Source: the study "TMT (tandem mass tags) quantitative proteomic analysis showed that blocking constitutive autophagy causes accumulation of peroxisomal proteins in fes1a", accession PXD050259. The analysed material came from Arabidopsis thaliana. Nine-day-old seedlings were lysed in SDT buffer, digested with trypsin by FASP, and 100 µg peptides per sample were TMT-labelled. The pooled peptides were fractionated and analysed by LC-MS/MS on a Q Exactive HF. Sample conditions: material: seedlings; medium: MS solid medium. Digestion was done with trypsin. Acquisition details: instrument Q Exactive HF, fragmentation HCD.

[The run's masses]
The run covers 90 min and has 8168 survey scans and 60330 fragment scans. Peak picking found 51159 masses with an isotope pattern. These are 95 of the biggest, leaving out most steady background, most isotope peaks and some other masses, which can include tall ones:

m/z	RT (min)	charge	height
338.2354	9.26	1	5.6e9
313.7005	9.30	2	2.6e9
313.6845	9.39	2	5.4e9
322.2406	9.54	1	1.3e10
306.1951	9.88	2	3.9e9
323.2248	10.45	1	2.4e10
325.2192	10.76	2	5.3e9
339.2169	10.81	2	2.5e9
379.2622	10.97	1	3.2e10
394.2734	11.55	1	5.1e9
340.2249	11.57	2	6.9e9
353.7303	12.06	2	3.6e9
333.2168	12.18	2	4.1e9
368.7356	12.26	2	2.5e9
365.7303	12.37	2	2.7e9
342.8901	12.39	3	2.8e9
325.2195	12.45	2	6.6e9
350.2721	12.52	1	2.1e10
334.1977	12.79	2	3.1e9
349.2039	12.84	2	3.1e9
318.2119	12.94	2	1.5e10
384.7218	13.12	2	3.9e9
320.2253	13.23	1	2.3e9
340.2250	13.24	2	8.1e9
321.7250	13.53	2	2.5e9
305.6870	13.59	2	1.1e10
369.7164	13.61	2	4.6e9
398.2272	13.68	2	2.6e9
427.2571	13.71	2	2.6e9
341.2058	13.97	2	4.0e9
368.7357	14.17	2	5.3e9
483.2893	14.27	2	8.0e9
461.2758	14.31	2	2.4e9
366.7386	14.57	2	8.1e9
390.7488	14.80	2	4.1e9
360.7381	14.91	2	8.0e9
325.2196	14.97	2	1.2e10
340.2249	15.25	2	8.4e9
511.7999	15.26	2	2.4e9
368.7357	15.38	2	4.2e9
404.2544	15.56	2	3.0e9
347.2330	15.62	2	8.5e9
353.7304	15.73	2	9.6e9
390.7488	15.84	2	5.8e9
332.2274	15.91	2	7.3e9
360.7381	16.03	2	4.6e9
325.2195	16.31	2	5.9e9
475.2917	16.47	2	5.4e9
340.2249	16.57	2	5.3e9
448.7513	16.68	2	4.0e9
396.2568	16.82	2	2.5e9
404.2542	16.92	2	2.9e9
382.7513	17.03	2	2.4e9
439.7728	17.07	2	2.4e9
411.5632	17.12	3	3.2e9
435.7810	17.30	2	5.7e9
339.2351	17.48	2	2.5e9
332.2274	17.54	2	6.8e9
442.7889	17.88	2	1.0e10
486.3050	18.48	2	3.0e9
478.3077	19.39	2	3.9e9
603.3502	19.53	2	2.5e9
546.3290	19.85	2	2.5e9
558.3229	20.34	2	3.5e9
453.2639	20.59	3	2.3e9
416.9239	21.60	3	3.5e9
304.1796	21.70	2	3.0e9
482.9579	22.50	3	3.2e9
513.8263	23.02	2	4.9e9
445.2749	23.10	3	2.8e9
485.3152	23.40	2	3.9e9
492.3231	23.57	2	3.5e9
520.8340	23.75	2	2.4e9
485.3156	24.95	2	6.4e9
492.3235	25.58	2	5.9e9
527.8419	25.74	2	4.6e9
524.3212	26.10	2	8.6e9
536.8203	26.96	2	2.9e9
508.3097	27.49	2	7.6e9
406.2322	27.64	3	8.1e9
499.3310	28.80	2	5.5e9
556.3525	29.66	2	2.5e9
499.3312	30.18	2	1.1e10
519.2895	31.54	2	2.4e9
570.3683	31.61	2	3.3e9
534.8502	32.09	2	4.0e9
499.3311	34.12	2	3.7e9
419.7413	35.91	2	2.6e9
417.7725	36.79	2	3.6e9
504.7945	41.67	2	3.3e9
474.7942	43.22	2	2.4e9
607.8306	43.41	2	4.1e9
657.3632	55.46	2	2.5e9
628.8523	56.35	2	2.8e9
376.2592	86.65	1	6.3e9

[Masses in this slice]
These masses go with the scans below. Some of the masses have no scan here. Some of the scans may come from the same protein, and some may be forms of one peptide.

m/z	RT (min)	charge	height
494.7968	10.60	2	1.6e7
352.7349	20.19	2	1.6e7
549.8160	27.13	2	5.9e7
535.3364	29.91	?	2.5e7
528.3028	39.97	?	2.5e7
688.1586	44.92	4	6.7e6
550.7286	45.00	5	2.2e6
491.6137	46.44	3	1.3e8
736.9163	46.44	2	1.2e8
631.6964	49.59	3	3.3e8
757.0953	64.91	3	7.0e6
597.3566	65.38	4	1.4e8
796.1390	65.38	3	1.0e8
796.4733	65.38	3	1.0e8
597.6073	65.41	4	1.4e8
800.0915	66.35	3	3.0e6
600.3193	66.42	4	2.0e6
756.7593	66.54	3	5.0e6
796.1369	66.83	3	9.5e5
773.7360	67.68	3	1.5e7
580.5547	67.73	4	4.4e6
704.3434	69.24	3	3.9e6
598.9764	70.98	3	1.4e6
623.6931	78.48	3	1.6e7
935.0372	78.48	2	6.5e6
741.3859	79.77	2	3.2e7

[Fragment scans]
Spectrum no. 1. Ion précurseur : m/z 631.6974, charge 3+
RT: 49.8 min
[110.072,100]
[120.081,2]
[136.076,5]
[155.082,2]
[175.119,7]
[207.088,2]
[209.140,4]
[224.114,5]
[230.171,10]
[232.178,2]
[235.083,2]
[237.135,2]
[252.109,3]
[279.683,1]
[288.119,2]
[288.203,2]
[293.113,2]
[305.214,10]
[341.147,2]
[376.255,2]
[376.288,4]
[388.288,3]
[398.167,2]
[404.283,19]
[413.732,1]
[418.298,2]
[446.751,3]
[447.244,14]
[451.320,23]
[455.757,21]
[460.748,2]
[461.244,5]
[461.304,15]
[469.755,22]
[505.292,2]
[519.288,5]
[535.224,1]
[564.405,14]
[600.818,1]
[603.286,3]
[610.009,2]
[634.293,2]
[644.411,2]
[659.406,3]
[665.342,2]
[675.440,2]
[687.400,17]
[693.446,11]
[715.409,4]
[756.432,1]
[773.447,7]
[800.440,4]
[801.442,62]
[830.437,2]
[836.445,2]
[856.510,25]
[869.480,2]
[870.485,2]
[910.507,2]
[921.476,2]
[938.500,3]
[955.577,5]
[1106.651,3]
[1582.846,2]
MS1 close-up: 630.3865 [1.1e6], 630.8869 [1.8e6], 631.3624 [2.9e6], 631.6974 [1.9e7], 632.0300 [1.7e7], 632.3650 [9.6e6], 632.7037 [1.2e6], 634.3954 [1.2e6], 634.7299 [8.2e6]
Ranked matches:
  [+304.2071]-VGPENHVYELK[+304.2071], 99%
Protein: Co-chaperone protein p23-1 (P23-1, Q8L7U4)
Fragment assignments:
immonium H: 110.072
b5: 801.442
y4: 856.510
y1: 451.320
b6^2: 469.755
b1: 404.283
b4: 687.400
b2: 461.304
y2: 564.405
y3: 693.446
intact tag: 305.214
a5: 773.447
b6-17^2: 461.244
NH-28 internal: 224.114
y5: 955.577
immonium Y: 136.076
b7^2: 519.288
a1: 376.288
HV-28 internal: 209.140
NH internal: 252.109
b6: 938.500
a4: 659.406
HV internal: 237.135
y3-18: 675.440
b6-17: 921.476
b6-18^2: 460.748
GP internal: 155.082
b9^2: 665.342
YE internal: 293.113
PEN internal: 341.147
a6: 910.507
GPEN internal: 398.167
b8^2: 600.818

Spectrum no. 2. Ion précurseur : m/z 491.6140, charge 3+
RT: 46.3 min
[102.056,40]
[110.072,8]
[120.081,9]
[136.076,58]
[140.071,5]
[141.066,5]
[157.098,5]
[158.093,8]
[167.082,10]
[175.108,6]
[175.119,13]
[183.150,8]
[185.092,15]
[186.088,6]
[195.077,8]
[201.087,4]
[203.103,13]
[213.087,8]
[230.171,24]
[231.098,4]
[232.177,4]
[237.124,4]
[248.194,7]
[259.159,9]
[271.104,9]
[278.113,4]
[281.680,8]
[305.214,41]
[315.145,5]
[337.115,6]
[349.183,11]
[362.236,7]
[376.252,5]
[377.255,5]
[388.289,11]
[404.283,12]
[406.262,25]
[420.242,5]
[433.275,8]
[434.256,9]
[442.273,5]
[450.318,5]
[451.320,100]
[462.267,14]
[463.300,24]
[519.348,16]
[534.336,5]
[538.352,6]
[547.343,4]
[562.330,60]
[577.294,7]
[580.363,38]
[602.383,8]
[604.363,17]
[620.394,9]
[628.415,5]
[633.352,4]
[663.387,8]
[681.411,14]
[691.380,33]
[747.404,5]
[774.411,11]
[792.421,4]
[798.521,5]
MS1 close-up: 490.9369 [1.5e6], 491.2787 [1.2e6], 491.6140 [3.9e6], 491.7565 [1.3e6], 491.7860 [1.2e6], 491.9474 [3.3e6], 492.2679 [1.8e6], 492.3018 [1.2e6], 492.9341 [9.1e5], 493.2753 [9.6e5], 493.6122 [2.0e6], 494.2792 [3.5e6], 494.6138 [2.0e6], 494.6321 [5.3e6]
Ranked matches:
  [+304.2071]-WAETTEK[+304.2071], 95%
Protein: Co-chaperone protein p23-1 (P23-1, Q8L7U4)
Fragment assignments:
y1: 451.320
b2: 562.330
intact tag: 305.214
immonium E: 102.056
y2: 580.363
b3: 691.380
a1: 463.300
y3: 681.411
b4-18: 774.411
y2-18^2: 281.680
a2: 534.336
b4: 792.421
Likely co-fragmented peptide: [+304.2071]-TITYNDLSSR/3 at m/z 491.93, with y1 175.119, y3 349.183, y4 462.267, b2 519.348, y5 577.294, b3 620.394

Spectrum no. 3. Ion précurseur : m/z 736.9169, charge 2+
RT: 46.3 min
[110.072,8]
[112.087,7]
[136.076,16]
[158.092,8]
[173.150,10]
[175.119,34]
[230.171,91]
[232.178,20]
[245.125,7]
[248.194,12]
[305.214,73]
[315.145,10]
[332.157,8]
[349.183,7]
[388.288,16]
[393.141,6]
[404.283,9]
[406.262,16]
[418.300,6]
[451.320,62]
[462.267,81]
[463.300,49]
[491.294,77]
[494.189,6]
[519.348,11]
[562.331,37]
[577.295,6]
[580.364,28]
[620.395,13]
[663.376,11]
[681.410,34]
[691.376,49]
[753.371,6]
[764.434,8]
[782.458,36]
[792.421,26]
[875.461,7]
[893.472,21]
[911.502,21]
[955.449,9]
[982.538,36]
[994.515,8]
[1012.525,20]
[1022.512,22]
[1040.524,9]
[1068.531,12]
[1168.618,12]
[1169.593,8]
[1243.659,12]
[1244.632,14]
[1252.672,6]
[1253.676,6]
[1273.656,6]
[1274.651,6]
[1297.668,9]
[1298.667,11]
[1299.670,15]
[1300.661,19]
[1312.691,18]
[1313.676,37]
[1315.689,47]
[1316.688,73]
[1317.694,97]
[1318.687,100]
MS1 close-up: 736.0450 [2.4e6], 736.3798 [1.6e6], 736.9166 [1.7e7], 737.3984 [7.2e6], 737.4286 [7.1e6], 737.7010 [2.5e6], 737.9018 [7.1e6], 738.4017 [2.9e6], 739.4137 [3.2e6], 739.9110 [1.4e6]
Same neutral mass as scan 2, at another charge and at about the same time. The peaks in common include that scan's b2, b3, b4, y1, y2 and y3.
Ranked matches:
  [+304.2071]-WAETTEK[+304.2071], 99%
Protein: Co-chaperone protein p23-1 (P23-1, Q8L7U4)
Fragment assignments:
b1: 491.294
intact tag: 305.214
y1: 451.320
a1: 463.300
b3: 691.376
b2: 562.331
y6: 982.538
y4: 782.458
y3: 681.410
y2: 580.364
b4: 792.421
b6: 1022.512
y5: 911.502
b5: 893.472
a3: 663.376
a6: 994.515
b5-18: 875.461
Likely co-fragmented peptide: [+304.2071]-TITYNDLSSR/2 at m/z 737.39, with y1 175.119, y3 349.183, y4 462.267, b2 519.348, y5 577.295, b3 620.395, y8 955.449, b6 1012.525, y9 1068.531, b9 1299.670

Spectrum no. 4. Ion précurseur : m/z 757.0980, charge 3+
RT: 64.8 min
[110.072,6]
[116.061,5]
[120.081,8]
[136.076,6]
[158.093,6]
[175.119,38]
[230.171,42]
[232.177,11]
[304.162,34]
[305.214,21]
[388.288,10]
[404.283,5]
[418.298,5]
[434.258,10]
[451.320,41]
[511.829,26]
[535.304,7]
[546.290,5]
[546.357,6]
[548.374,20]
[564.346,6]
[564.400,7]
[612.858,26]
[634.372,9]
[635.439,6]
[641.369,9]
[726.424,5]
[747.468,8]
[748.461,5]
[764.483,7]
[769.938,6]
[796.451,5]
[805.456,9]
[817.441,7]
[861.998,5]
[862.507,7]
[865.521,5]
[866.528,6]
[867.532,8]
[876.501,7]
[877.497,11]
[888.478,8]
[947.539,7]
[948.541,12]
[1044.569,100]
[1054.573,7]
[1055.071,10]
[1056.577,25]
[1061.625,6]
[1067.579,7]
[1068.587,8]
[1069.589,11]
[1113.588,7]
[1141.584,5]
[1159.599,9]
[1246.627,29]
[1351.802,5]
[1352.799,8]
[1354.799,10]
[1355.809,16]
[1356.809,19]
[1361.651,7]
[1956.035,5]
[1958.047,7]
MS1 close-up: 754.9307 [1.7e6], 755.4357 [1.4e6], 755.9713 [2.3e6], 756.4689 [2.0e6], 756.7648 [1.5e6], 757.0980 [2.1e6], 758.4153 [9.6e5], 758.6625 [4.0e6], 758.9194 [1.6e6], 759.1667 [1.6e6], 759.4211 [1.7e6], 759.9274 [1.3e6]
Ranked matches:
  [+304.2071]-GK[+304.2071]IDSN[+0.9840]GVASALLEER at M+1, 90%
Protein: Serine/threonine-protein phosphatase (AT9943_LOCUS11533, A0A7G2EP35)
Fragment assignments:
y10: 1044.569
y1: 175.119
y2: 304.162
y12: 1246.627
b4^2: 511.829
b6^2: 612.858
intact tag: 305.214
y11: 1159.599
b11^2: 805.456
b7^2: 641.369
y8: 888.478
y7: 817.441
b12^2 M+1: 862.507
y13: 1361.651
b10^2: 769.938
y1-17: 158.093
b11-18^2: 796.451
y11-18: 1141.584
b9^2: 726.424
b12^2: 861.998
y4: 546.290

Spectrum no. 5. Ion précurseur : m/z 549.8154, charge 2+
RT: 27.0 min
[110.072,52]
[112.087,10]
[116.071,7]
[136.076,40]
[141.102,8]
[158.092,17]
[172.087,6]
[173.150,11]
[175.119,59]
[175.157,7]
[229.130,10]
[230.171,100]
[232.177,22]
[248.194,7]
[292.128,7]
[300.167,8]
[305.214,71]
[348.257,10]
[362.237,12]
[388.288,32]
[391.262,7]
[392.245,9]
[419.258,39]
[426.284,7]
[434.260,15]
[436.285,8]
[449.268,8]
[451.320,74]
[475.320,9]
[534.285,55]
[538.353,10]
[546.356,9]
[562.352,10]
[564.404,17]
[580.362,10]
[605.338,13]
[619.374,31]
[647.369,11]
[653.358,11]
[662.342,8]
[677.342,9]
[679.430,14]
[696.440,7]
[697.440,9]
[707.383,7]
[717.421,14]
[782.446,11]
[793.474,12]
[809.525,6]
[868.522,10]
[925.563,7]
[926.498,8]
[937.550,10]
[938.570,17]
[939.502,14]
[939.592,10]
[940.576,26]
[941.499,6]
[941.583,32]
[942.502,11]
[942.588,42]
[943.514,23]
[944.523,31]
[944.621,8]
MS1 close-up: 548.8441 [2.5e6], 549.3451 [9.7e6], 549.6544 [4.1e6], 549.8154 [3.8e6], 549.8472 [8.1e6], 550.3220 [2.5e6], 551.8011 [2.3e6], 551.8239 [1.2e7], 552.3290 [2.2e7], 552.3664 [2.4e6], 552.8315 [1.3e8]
Ranked matches:
  [+304.2071]-SGIGYAAR, 99%
Protein: Serine/threonine-protein phosphatase (AT9943_LOCUS11533, A0A7G2EP35)
Fragment assignments:
intact tag: 305.214
y1: 175.119
immonium Y: 136.076
b4: 619.374
y1-17: 158.092
y2-17: 229.130
b3: 562.352
immonium R-17: 112.087
b1: 392.245
b2: 449.268
y3-17: 300.167
y7: 707.383

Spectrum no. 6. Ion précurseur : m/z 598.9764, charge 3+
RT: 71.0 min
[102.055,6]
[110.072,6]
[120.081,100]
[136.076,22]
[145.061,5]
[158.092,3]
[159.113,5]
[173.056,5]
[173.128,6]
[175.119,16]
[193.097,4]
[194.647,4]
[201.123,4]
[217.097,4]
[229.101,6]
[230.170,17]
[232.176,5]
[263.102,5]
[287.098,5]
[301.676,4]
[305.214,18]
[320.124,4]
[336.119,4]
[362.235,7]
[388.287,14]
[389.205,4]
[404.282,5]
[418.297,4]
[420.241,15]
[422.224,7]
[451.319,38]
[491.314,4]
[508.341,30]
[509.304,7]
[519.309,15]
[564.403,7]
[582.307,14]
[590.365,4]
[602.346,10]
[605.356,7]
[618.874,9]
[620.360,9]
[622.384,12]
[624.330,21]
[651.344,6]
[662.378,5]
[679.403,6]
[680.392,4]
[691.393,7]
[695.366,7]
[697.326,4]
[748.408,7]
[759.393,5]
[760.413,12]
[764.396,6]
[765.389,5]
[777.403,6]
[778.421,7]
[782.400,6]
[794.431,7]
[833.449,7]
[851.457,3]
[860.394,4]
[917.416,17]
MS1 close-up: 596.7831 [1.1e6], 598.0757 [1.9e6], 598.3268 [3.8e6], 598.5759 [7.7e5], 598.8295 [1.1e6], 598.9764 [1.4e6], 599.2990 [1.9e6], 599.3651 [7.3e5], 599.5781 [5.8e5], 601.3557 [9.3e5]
Ranked matches:
  [+304.2071]-DVTASVGYDYMLR at M+1, 99%
Protein: Serine/threonine-protein phosphatase (AT9943_LOCUS11533, A0A7G2EP35)
Fragment assignments:
immonium Y: 136.076
intact tag: 305.214
y7: 917.416
y1: 175.119
b2: 519.309
b1: 420.241
y4: 582.307
b5-18: 760.413
b3-18: 602.346
b3: 620.360
b4: 691.393
b5: 778.421
y6: 860.394
y5: 697.326
GYD internal: 336.119
a2: 491.314
y1-17: 158.092

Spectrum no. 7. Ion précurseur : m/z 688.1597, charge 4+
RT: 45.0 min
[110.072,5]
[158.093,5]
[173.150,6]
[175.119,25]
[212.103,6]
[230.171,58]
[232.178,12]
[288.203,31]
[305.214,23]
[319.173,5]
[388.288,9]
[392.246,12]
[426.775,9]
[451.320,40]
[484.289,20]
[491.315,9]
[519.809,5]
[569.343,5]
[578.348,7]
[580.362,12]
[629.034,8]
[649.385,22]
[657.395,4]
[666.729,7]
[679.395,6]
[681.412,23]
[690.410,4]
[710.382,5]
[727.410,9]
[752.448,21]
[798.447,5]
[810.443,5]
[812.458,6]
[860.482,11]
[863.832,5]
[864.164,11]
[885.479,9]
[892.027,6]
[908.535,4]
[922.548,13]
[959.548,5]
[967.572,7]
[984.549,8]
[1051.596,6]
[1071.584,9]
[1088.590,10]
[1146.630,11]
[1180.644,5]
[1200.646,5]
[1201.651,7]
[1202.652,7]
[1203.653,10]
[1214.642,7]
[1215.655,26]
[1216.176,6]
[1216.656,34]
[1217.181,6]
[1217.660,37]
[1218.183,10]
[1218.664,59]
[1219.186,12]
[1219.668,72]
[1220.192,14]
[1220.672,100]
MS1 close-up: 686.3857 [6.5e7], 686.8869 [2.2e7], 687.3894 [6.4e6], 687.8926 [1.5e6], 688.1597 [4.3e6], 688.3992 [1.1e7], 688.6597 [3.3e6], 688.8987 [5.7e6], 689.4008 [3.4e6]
Ranked matches:
  [+304.2071]-K[+304.2071]DDAVK[+304.2071]EEGLATEK[+304.2071], 99%
Protein: Co-chaperone protein p23-1 (P23-1, Q8L7U4)
Fragment assignments:
y1: 451.320
y3: 681.412
intact tag: 305.214
y4: 752.448
b3^2: 484.289
y6: 922.548
y2: 580.362
b2^2: 426.775
b9^3: 629.034
b10^3: 666.729
b3: 967.572
y7: 1051.596
y11^2: 892.027
b4^2: 519.809
b5^2: 569.343
y8: 1180.644
b11^3: 690.410

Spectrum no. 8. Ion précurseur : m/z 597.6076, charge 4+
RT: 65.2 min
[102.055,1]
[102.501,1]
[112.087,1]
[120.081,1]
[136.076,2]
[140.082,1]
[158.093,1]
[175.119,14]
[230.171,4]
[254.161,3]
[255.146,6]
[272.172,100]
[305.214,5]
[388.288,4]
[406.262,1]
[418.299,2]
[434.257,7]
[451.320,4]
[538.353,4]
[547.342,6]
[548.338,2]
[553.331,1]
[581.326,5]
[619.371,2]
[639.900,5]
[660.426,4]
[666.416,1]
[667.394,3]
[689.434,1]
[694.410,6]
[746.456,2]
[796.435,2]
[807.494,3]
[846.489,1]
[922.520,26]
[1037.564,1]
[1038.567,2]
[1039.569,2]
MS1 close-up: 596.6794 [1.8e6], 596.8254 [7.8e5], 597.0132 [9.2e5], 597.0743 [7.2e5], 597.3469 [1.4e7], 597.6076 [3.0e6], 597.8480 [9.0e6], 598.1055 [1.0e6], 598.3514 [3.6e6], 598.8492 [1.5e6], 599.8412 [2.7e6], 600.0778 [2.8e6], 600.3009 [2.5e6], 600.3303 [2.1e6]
Ranked matches:
  [+304.2071]-LELADK[+304.2071]VNVEESK[+304.2071] at M+1, 90%
Protein: Co-chaperone protein p23-1 (P23-1, Q8L7U4)
Fragment assignments:
b2: 547.342
b6^2: 639.900
intact tag: 305.214
y1: 451.320
y2: 538.353
b3: 660.426
y3: 667.394
b8^2: 746.456
y4: 796.435
b1: 418.299
immonium E: 102.055
b7^2: 689.434
b5: 846.489

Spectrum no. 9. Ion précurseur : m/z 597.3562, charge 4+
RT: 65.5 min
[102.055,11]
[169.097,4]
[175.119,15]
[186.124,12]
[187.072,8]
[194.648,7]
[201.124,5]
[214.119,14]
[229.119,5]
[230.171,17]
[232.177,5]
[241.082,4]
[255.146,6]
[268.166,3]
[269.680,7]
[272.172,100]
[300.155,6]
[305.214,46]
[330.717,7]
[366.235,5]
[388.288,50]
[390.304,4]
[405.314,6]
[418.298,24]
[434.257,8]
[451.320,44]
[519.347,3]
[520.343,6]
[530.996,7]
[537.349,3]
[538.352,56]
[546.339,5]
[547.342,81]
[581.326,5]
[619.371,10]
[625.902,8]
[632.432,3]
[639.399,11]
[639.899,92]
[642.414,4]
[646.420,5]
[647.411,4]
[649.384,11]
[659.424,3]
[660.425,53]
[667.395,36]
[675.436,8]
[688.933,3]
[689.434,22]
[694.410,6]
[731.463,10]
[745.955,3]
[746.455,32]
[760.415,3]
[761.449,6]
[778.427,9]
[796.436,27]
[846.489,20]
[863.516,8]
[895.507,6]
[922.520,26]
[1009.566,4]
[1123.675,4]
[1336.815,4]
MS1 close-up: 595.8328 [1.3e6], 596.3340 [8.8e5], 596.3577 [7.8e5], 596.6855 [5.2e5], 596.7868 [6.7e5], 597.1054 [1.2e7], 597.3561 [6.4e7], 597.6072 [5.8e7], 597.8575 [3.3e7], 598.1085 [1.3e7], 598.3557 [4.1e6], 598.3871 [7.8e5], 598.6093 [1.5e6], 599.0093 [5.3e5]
Ranked matches:
  [+304.2071]-LELADK[+304.2071]VNVEESK[+304.2071], 99%
Protein: Co-chaperone protein p23-1 (P23-1, Q8L7U4)
Fragment assignments:
b6^2: 639.899
b2: 547.342
y2: 538.352
b3: 660.425
intact tag: 305.214
y1: 451.320
y3: 667.395
b8^2: 746.455
y4: 796.436
b1: 418.298
b7^2: 689.434
b5: 846.489
VN internal: 214.119
VN-28 internal: 186.124
immonium E: 102.055
y3-18: 649.384
b4: 731.463
ADK[+304.2071] internal: 619.371
y4-18: 778.427
AD internal: 187.072
y2^2: 269.680
DK[+304.2071]VN internal: 761.449
LAD internal: 300.155
y2-18: 520.343
y5: 895.507
VE internal: 229.119
VE-28 internal: 201.124
K[+304.2071]VN internal: 646.420
a1: 390.304
b3-18: 642.414
a3: 632.432
a2: 519.347

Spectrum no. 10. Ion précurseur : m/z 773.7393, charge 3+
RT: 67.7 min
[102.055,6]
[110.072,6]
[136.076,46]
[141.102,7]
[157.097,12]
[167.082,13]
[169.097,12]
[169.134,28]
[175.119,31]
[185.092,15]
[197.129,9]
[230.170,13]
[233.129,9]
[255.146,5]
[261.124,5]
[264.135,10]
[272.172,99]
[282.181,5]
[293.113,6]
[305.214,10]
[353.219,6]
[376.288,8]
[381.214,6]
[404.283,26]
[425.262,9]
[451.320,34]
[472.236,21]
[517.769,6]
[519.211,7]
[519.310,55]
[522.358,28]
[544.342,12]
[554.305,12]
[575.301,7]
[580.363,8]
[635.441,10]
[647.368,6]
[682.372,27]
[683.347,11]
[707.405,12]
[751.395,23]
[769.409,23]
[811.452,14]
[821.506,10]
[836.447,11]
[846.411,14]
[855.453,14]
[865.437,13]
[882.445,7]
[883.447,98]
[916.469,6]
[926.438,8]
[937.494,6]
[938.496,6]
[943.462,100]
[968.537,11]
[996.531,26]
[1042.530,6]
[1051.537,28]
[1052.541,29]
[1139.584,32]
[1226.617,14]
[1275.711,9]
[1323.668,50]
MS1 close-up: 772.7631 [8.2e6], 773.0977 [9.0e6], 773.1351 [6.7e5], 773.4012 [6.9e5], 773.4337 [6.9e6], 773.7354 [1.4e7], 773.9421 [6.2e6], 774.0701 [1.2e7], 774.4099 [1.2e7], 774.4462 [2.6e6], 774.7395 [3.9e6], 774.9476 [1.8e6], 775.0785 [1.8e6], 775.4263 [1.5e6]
Ranked matches:
  [+304.2071]-VDYSNLPSPVPYEELHR, 99%
Protein: Serine/threonine-protein phosphatase (AT9943_LOCUS11533, A0A7G2EP35)
Fragment assignments:
y7: 943.462
b5: 883.447
b2: 519.310
y11: 1323.668
immonium Y: 136.076
y9: 1139.584
y1: 175.119
PV-28 internal: 169.134
b3: 682.372
b6: 996.531
b1: 404.283
b4: 769.409
b4-18: 751.395
y7^2: 472.236
PS internal: 185.092
a5: 855.453
y10: 1226.617
y6: 846.411
b5-18: 865.437
PS-18 internal: 167.082
PS-28 internal: 157.097
y4: 554.305
y5: 683.347
a6: 968.537
intact tag: 305.214
PV internal: 197.129
PY-28 internal: 233.129
y3: 425.262
y7-17: 926.438
a1: 376.288
PYEE internal: 519.211
y8: 1042.530
immonium E: 102.055
PSPV internal: 381.214
YE internal: 293.113
immonium H: 110.072
PY internal: 261.124

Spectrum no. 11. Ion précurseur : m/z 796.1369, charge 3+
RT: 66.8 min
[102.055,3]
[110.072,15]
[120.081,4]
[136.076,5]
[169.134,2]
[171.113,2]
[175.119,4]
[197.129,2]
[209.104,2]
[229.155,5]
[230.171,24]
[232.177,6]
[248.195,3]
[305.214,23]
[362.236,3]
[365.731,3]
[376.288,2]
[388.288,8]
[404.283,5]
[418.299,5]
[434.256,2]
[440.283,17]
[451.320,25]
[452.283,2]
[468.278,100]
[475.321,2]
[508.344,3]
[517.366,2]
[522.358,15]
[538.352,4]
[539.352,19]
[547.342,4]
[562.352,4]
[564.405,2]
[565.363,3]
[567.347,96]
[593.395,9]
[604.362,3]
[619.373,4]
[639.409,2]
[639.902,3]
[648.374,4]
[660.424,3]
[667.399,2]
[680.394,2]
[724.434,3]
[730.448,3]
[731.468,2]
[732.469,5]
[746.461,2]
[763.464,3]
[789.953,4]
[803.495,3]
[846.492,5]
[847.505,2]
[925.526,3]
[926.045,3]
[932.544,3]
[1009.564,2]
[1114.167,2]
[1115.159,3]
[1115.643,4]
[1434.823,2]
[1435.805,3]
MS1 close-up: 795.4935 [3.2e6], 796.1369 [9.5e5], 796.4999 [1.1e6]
Same neutral mass as scan 9, at another charge. Recurring here: scan 9's b3, b4, b5, b6^2, b8^2, y1, y2 and y3.
Ranked matches:
  [+304.2071]-LELADK[+304.2071]VNVEESK[+304.2071], 90%
Protein: Co-chaperone protein p23-1 (P23-1, Q8L7U4)
Fragment assignments:
y1: 451.320
intact tag: 305.214
b5: 846.492
b1: 418.299
y2: 538.352
b2: 547.342
b6^2: 639.902
b3: 660.424
immonium E: 102.055
y6: 1009.564
y3: 667.399
b8^2: 746.461
b4: 731.468

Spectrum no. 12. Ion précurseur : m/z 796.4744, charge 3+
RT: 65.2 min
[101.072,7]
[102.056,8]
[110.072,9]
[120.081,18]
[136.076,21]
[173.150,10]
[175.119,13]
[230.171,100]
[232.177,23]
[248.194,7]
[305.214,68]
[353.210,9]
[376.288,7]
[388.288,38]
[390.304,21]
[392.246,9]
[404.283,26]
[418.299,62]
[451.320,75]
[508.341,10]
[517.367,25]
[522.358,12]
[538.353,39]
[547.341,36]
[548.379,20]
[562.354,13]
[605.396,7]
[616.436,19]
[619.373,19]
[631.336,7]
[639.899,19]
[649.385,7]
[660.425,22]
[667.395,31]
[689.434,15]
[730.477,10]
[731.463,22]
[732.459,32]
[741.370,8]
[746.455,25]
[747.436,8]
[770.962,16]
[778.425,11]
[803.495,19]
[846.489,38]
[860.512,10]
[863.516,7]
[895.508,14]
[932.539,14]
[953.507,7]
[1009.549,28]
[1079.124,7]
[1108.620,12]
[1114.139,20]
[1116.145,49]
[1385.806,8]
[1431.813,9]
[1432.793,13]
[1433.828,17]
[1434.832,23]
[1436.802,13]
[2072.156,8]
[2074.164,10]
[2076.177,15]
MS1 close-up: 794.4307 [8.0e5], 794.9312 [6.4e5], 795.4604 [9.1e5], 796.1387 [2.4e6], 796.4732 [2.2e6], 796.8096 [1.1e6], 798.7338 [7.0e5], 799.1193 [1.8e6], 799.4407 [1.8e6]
Ranked matches:
  [+304.2071]-LELADK[+304.2071]VNVEESK[+304.2071] at M+1, 99%
Protein: Co-chaperone protein p23-1 (P23-1, Q8L7U4)
Fragment assignments:
y1: 451.320
intact tag: 305.214
b1: 418.299
y2: 538.353
b5: 846.489
b2: 547.341
LADK[+304.2071] internal: 732.459
y3: 667.395
y6: 1009.549
b8^2: 746.455
b3: 660.425
b4: 731.463
a1: 390.304
ADK[+304.2071] internal: 619.373
b6^2: 639.899
y8^2: 770.962
b7^2: 689.434
y5: 895.508
y7: 1108.620
y4-18: 778.425
b10^2: 860.512
immonium E: 102.056
y3-18: 649.385

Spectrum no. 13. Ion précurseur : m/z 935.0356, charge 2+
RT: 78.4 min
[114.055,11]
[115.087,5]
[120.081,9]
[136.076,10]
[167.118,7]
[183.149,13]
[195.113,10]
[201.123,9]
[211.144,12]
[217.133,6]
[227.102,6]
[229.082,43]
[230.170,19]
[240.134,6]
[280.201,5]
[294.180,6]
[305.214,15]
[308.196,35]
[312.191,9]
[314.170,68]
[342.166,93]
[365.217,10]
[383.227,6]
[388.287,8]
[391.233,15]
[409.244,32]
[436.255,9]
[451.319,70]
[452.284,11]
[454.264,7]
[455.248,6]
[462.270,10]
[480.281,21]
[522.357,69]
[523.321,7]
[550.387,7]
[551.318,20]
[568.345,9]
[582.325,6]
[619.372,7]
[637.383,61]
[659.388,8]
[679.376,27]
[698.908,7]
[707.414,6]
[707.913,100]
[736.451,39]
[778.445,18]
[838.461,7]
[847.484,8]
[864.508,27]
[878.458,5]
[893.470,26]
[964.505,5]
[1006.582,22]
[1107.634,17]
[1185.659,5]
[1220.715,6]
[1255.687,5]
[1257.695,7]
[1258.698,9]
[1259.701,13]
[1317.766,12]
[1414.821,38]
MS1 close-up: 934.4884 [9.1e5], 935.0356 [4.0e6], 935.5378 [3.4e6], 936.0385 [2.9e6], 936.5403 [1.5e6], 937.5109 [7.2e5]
Ranked matches:
  [+42.0106]-ADLLPPLTAAQVDAK[+304.2071], 99%
Protein: Serine/threonine-protein phosphatase (AT9943_LOCUS11533, A0A7G2EP35)
Fragment assignments:
y11^2: 707.913
b3: 342.166
y1: 451.319
y2: 522.357
a3: 314.170
y3: 637.383
b2: 229.082
y4: 736.451
y11: 1414.821
LPP internal: 308.196
PPLT internal: 409.244
y5: 864.508
y7: 1006.582
PPLTA internal: 480.281
PPLTAA internal: 551.318
y8: 1107.634
intact tag: 305.214
LP-28 internal: 183.149
LP internal: 211.144
y10: 1317.766
b1: 114.055
PP internal: 195.113
PLT internal: 312.191
y5-17: 847.484
y10^2: 659.388
y3-18: 619.372
PLTAA internal: 454.264
y11-18^2: 698.908
PP-28 internal: 167.118
b4: 455.248
y9: 1220.715
PLTAAQ internal: 582.325
PLTA internal: 383.227
PLT-18 internal: 294.180

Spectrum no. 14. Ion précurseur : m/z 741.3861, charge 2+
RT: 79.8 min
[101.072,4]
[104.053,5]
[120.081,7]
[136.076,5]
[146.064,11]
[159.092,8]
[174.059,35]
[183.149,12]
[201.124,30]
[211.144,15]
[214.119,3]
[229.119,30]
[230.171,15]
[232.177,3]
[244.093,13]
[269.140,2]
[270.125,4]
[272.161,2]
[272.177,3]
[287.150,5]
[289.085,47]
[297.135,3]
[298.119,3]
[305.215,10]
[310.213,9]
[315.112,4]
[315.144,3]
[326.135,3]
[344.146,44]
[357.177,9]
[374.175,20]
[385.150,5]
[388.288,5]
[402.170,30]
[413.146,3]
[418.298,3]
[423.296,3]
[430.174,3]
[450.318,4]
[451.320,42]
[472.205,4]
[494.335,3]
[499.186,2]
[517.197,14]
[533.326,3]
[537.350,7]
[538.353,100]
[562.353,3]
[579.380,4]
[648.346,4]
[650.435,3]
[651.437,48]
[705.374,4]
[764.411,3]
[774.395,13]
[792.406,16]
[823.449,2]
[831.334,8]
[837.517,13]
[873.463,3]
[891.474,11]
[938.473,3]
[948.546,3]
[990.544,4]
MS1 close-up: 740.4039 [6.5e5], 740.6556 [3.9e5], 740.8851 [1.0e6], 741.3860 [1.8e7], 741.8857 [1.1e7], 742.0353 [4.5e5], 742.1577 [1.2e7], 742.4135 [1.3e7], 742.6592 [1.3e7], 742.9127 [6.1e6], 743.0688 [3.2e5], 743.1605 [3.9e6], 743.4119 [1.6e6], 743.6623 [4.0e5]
Ranked matches:
  [+42.0106]-MDLDQWISK[+304.2071], 99%
Protein: Serine/threonine-protein phosphatase (AT9943_LOCUS11533, A0A7G2EP35) (or a close relative)
Fragment assignments:
y2: 538.353
y3: 651.437
b2: 289.085
DLD internal: 344.146
y1: 451.320
b1: 174.059
DL internal: 229.119
IS internal: 201.124
b3: 402.170
a3: 374.175
b4: 517.197
y4: 837.517
DQ internal: 244.093
a1: 146.064
intact tag: 305.215
LDQ internal: 357.177
immonium W: 159.092
b6: 831.334
QW-28 internal: 287.150
immonium M: 104.053
immonium Q: 101.072
DLDQ internal: 472.205
QW internal: 315.144
y5-17: 948.546
DQW internal: 430.174
b4-18: 499.186
Likely co-fragmented peptide: [+304.2071]-LDDGSVVNMSVPIVLAIDDEQK[+304.2071]/4 at m/z 742.16, with b2 533.326, y2 579.380, b4 705.374, b5 792.406, y4 823.449, b6 891.474, y5 938.473, b7 990.544

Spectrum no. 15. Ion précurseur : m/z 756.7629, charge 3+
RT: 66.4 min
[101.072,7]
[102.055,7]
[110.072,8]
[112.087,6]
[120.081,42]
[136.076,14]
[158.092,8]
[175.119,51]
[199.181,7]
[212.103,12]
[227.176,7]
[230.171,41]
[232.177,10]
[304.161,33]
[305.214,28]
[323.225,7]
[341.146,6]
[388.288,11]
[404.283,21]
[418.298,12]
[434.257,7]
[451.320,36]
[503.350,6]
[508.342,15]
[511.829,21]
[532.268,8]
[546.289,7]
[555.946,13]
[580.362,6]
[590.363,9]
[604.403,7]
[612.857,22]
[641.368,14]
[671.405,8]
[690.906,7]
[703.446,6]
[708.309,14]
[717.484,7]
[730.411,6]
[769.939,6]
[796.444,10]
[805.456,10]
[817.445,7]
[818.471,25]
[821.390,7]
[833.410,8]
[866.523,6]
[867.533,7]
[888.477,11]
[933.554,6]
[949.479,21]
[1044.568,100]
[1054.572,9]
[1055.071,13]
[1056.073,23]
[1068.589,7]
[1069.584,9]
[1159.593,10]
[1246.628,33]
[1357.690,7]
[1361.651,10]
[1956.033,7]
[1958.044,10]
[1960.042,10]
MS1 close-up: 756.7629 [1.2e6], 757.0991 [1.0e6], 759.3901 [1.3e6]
Ranked matches:
  [+304.2071]-GK[+304.2071]IDSN[+0.9840]GVASALLEER, 99%
Protein: Serine/threonine-protein phosphatase (AT9943_LOCUS11533, A0A7G2EP35)
Fragment assignments:
y10: 1044.568
y1: 175.119
y12: 1246.628
y2: 304.161
intact tag: 305.214
b6^2: 612.857
b4^2: 511.829
b7^2: 641.368
y8: 888.477
y11: 1159.593
y13: 1361.651
b11^2: 805.456
b11-18^2: 796.444
y1-17: 158.092
immonium E: 102.055
b8^2: 690.906
y7: 817.445
y4: 546.289
y6: 730.411
b10^2: 769.939
immonium R-17: 112.087

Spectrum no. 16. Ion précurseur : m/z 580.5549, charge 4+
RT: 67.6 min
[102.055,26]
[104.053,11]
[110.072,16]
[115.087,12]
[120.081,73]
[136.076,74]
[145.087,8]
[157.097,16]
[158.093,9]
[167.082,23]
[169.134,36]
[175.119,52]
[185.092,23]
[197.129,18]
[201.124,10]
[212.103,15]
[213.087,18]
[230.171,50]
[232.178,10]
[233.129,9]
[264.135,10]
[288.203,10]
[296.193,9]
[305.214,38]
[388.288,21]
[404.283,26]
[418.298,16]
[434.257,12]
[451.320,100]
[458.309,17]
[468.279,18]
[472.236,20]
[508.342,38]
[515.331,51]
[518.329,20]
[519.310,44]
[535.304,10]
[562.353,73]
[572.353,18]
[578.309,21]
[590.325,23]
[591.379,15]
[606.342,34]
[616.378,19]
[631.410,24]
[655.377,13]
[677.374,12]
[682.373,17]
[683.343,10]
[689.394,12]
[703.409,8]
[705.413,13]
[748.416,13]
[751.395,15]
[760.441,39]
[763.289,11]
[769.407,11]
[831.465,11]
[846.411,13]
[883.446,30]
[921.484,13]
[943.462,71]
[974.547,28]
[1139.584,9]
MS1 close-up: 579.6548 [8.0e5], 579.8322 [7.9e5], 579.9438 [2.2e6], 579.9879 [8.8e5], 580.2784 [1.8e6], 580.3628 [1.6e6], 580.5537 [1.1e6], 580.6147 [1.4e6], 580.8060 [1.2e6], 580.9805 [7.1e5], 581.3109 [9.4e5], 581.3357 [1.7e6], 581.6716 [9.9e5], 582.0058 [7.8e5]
The same neutral mass as scan 10, at another charge and at about the same time. Recurring here: scan 10's b4, b5, y1, y5, y6, y7, y7^2 and y9.
Ranked matches:
  [+304.2071]-VDYSNLPSPVPYEELHR, 99%
Protein: Serine/threonine-protein phosphatase (AT9943_LOCUS11533, A0A7G2EP35)
Fragment assignments:
immonium Y: 136.076
y7: 943.462
y1: 175.119
b2: 519.310
intact tag: 305.214
b5: 883.446
immonium E: 102.055
b1: 404.283
y7^2: 472.236
b3: 682.373
immonium H: 110.072
b4-18: 751.395
y6: 846.411
b4: 769.407
y5: 683.343
y1-17: 158.093
y9: 1139.584

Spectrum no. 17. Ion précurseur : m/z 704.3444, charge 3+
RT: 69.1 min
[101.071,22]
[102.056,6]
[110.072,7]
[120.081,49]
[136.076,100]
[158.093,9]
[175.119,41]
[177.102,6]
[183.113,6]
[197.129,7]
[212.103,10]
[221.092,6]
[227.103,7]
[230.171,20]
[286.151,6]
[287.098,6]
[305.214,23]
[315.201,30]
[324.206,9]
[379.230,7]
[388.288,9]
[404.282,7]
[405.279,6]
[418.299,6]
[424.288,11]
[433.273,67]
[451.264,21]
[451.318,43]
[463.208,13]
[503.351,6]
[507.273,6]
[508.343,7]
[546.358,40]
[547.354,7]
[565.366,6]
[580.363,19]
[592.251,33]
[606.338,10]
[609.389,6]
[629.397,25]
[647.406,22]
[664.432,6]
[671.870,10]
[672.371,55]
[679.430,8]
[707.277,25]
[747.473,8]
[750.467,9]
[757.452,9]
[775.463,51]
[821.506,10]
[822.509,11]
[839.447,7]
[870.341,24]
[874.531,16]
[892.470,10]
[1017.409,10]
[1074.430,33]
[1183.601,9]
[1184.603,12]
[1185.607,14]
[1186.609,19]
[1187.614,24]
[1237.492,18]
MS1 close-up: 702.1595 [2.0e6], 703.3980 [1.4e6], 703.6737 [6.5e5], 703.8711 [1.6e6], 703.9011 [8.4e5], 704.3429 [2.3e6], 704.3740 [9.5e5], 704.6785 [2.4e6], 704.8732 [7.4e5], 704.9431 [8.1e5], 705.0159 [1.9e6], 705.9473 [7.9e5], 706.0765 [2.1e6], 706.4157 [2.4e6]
Ranked matches:
  [+304.2071]-QLTQVYGFYDEC[+57.0215]QR, 99%
Protein: Serine/threonine-protein phosphatase (AT9943_LOCUS11533, A0A7G2EP35) (or a close relative)
Fragment assignments:
immonium Y: 136.076
b1: 433.273
b4: 775.463
immonium F: 120.081
y1: 175.119
b2: 546.358
y8: 1074.430
y4: 592.251
b3-18: 629.397
y5: 707.277
y6: 870.341
intact tag: 305.214
b3: 647.406
immonium Q: 101.071
y9: 1237.492
b5: 874.531
y3: 463.208
y7: 1017.409
b4-18: 757.452
y1-17: 158.093
a4: 747.473
immonium E: 102.056
y2-17: 286.151
a1: 405.279
YG internal: 221.092

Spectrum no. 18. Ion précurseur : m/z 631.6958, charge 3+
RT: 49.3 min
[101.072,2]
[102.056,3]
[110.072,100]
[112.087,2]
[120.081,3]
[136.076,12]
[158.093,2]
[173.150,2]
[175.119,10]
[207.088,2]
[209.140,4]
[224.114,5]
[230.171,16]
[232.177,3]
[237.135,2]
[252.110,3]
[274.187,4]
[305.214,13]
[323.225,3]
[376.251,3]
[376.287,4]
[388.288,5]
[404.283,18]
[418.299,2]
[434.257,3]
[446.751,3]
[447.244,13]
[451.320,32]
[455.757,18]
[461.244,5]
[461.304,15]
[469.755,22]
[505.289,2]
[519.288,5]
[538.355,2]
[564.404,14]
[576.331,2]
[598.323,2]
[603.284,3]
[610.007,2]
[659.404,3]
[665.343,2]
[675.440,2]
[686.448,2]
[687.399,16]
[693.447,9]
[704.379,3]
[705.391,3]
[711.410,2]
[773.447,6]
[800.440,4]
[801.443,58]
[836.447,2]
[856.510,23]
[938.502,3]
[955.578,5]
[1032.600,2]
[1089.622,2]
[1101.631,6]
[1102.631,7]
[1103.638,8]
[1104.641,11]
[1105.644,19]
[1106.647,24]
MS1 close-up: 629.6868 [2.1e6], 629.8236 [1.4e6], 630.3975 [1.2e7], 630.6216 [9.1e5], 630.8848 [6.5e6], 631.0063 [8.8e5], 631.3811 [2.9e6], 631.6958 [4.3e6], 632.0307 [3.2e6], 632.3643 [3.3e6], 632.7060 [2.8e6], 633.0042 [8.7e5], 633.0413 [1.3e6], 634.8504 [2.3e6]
The same precursor as scan 1. The peaks in common include scan 1's b6^2, b7^2, b9^2, y1, y2, y3, y4 and y5.
Ranked matches:
  [+304.2071]-VGPENHVYELK[+304.2071], 99%
Protein: Co-chaperone protein p23-1 (P23-1, Q8L7U4)
Fragment assignments:
immonium H: 110.072
b5: 801.443
y1: 451.320
y4: 856.510
b6^2: 469.755
b1: 404.283
b4: 687.399
b2: 461.304
y2: 564.404
intact tag: 305.214
immonium Y: 136.076
y3: 693.447
a5: 773.447
b6-17^2: 461.244
y5: 955.578
b7^2: 519.288
NH-28 internal: 224.114
a1: 376.287
HV-28 internal: 209.140
b6: 938.502
NH internal: 252.110
immonium E: 102.056
a4: 659.404
HV internal: 237.135
y3-18: 675.440
b9^2: 665.343

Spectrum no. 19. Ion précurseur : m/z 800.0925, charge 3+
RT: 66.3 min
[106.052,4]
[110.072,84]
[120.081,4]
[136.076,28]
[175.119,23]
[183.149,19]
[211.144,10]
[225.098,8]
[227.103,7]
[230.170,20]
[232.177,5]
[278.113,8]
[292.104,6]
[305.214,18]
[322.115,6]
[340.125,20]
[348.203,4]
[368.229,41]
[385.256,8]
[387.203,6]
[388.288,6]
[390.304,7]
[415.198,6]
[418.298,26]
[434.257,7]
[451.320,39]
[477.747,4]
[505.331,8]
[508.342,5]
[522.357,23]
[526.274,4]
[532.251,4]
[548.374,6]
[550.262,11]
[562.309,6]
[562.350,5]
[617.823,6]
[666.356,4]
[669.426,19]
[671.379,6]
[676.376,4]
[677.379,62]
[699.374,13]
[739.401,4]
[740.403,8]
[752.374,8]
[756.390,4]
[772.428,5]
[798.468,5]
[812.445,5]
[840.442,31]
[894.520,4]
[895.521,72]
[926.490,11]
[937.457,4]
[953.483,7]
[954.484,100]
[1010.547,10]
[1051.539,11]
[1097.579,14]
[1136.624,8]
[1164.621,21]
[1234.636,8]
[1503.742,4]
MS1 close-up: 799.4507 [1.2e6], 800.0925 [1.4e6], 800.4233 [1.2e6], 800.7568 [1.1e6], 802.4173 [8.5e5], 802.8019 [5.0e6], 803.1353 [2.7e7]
Ranked matches:
  [+304.2071]-LSGDYNPLHSDPEFAK[+304.2071], 99%
Protein: Enoyl-CoA hydratase 2, peroxisomal (ECH2, Q8VYI3)
Fragment assignments:
b6: 954.484
immonium H: 110.072
y5: 895.521
b4: 677.379
y1: 451.320
b5: 840.442
immonium Y: 136.076
b1: 418.298
y2: 522.357
b8: 1164.621
HSD internal: 340.125
y3: 669.426
PL-28 internal: 183.149
intact tag: 305.214
y7: 1097.579
b7: 1051.539
a6: 926.490
PLHSD internal: 550.262
y6: 1010.547
PL internal: 211.144
b11^2: 752.374
y8: 1234.636
HS internal: 225.098
YN internal: 278.113
a8: 1136.624
b2: 505.331
a1: 390.304
PE internal: 227.103
y8^2: 617.823
HSD-18 internal: 322.115
y4: 798.468
a5: 812.445
b3: 562.350
b6-17: 937.457
PLH internal: 348.203
immonium F: 120.081
b11: 1503.742

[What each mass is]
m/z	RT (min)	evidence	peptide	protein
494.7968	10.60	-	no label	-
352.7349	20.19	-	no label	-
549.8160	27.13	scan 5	[+304.2071]-SGIGYAAR	Serine/threonine-protein phosphatase (A0A7G2EP35)
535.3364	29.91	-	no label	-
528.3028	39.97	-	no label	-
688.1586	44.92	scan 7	[+304.2071]-K[+304.2071]DDAVK[+304.2071]EEGLATEK[+304.2071]	P23-1
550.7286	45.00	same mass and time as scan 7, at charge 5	[+304.2071]-K[+304.2071]DDAVK[+304.2071]EEGLATEK[+304.2071]	P23-1
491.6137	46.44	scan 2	[+304.2071]-WAETTEK[+304.2071]	P23-1
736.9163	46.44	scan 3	[+304.2071]-WAETTEK[+304.2071]	P23-1
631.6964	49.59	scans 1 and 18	[+304.2071]-VGPENHVYELK[+304.2071]	P23-1
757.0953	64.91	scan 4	[+304.2071]-GK[+304.2071]IDSN[+0.9840]GVASALLEER at M+1	Serine/threonine-protein phosphatase (A0A7G2EP35)
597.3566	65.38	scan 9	[+304.2071]-LELADK[+304.2071]VNVEESK[+304.2071]	P23-1
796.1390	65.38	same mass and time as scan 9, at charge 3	[+304.2071]-LELADK[+304.2071]VNVEESK[+304.2071]	P23-1
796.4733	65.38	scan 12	[+304.2071]-LELADK[+304.2071]VNVEESK[+304.2071] at M+1	P23-1
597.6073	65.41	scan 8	[+304.2071]-LELADK[+304.2071]VNVEESK[+304.2071] at M+1	P23-1
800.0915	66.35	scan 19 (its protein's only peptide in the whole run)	[+304.2071]-LSGDYNPLHSDPEFAK[+304.2071]	ECH2 (rests on one peptide)
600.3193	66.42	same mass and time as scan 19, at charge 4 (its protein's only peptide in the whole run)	[+304.2071]-LSGDYNPLHSDPEFAK[+304.2071]	ECH2 (rests on one peptide)
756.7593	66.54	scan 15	[+304.2071]-GK[+304.2071]IDSN[+0.9840]GVASALLEER	Serine/threonine-protein phosphatase (A0A7G2EP35)
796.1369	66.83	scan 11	[+304.2071]-LELADK[+304.2071]VNVEESK[+304.2071]	P23-1
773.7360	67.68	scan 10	[+304.2071]-VDYSNLPSPVPYEELHR	Serine/threonine-protein phosphatase (A0A7G2EP35)
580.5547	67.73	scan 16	[+304.2071]-VDYSNLPSPVPYEELHR	Serine/threonine-protein phosphatase (A0A7G2EP35)
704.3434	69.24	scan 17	[+304.2071]-QLTQVYGFYDEC[+57.0215]QR	Serine/threonine-protein phosphatase (A0A7G2EP35) (or a close relative)
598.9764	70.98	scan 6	[+304.2071]-DVTASVGYDYMLR at M+1	Serine/threonine-protein phosphatase (A0A7G2EP35)
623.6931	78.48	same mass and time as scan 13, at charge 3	[+42.0106]-ADLLPPLTAAQVDAK[+304.2071]	Serine/threonine-protein phosphatase (A0A7G2EP35)
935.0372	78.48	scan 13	[+42.0106]-ADLLPPLTAAQVDAK[+304.2071]	Serine/threonine-protein phosphatase (A0A7G2EP35)
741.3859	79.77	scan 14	[+42.0106]-MDLDQWISK[+304.2071]	Serine/threonine-protein phosphatase (A0A7G2EP35) (or a close relative)

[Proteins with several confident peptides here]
- Scans 1, 2, 3, 7, 8, 9, 11, 12 and 18: 4 peptides of Co-chaperone protein p23-1 (P23-1, Q8L7U4). These scans cover residues 9-15, 44-67 and 214-227 of its 241 residues.
- Scans 4, 5, 6, 10, 13, 14, 15, 16 and 17: 7 peptides of Serine/threonine-protein phosphatase (AT9943_LOCUS11533, A0A7G2EP35). These scans cover residues 1-9, 97-110, 850-864, 871-887, 1037-1044, 1088-1100 and 1106-1121 of its 1150 residues. 2 of the peptides could also come from a close relative.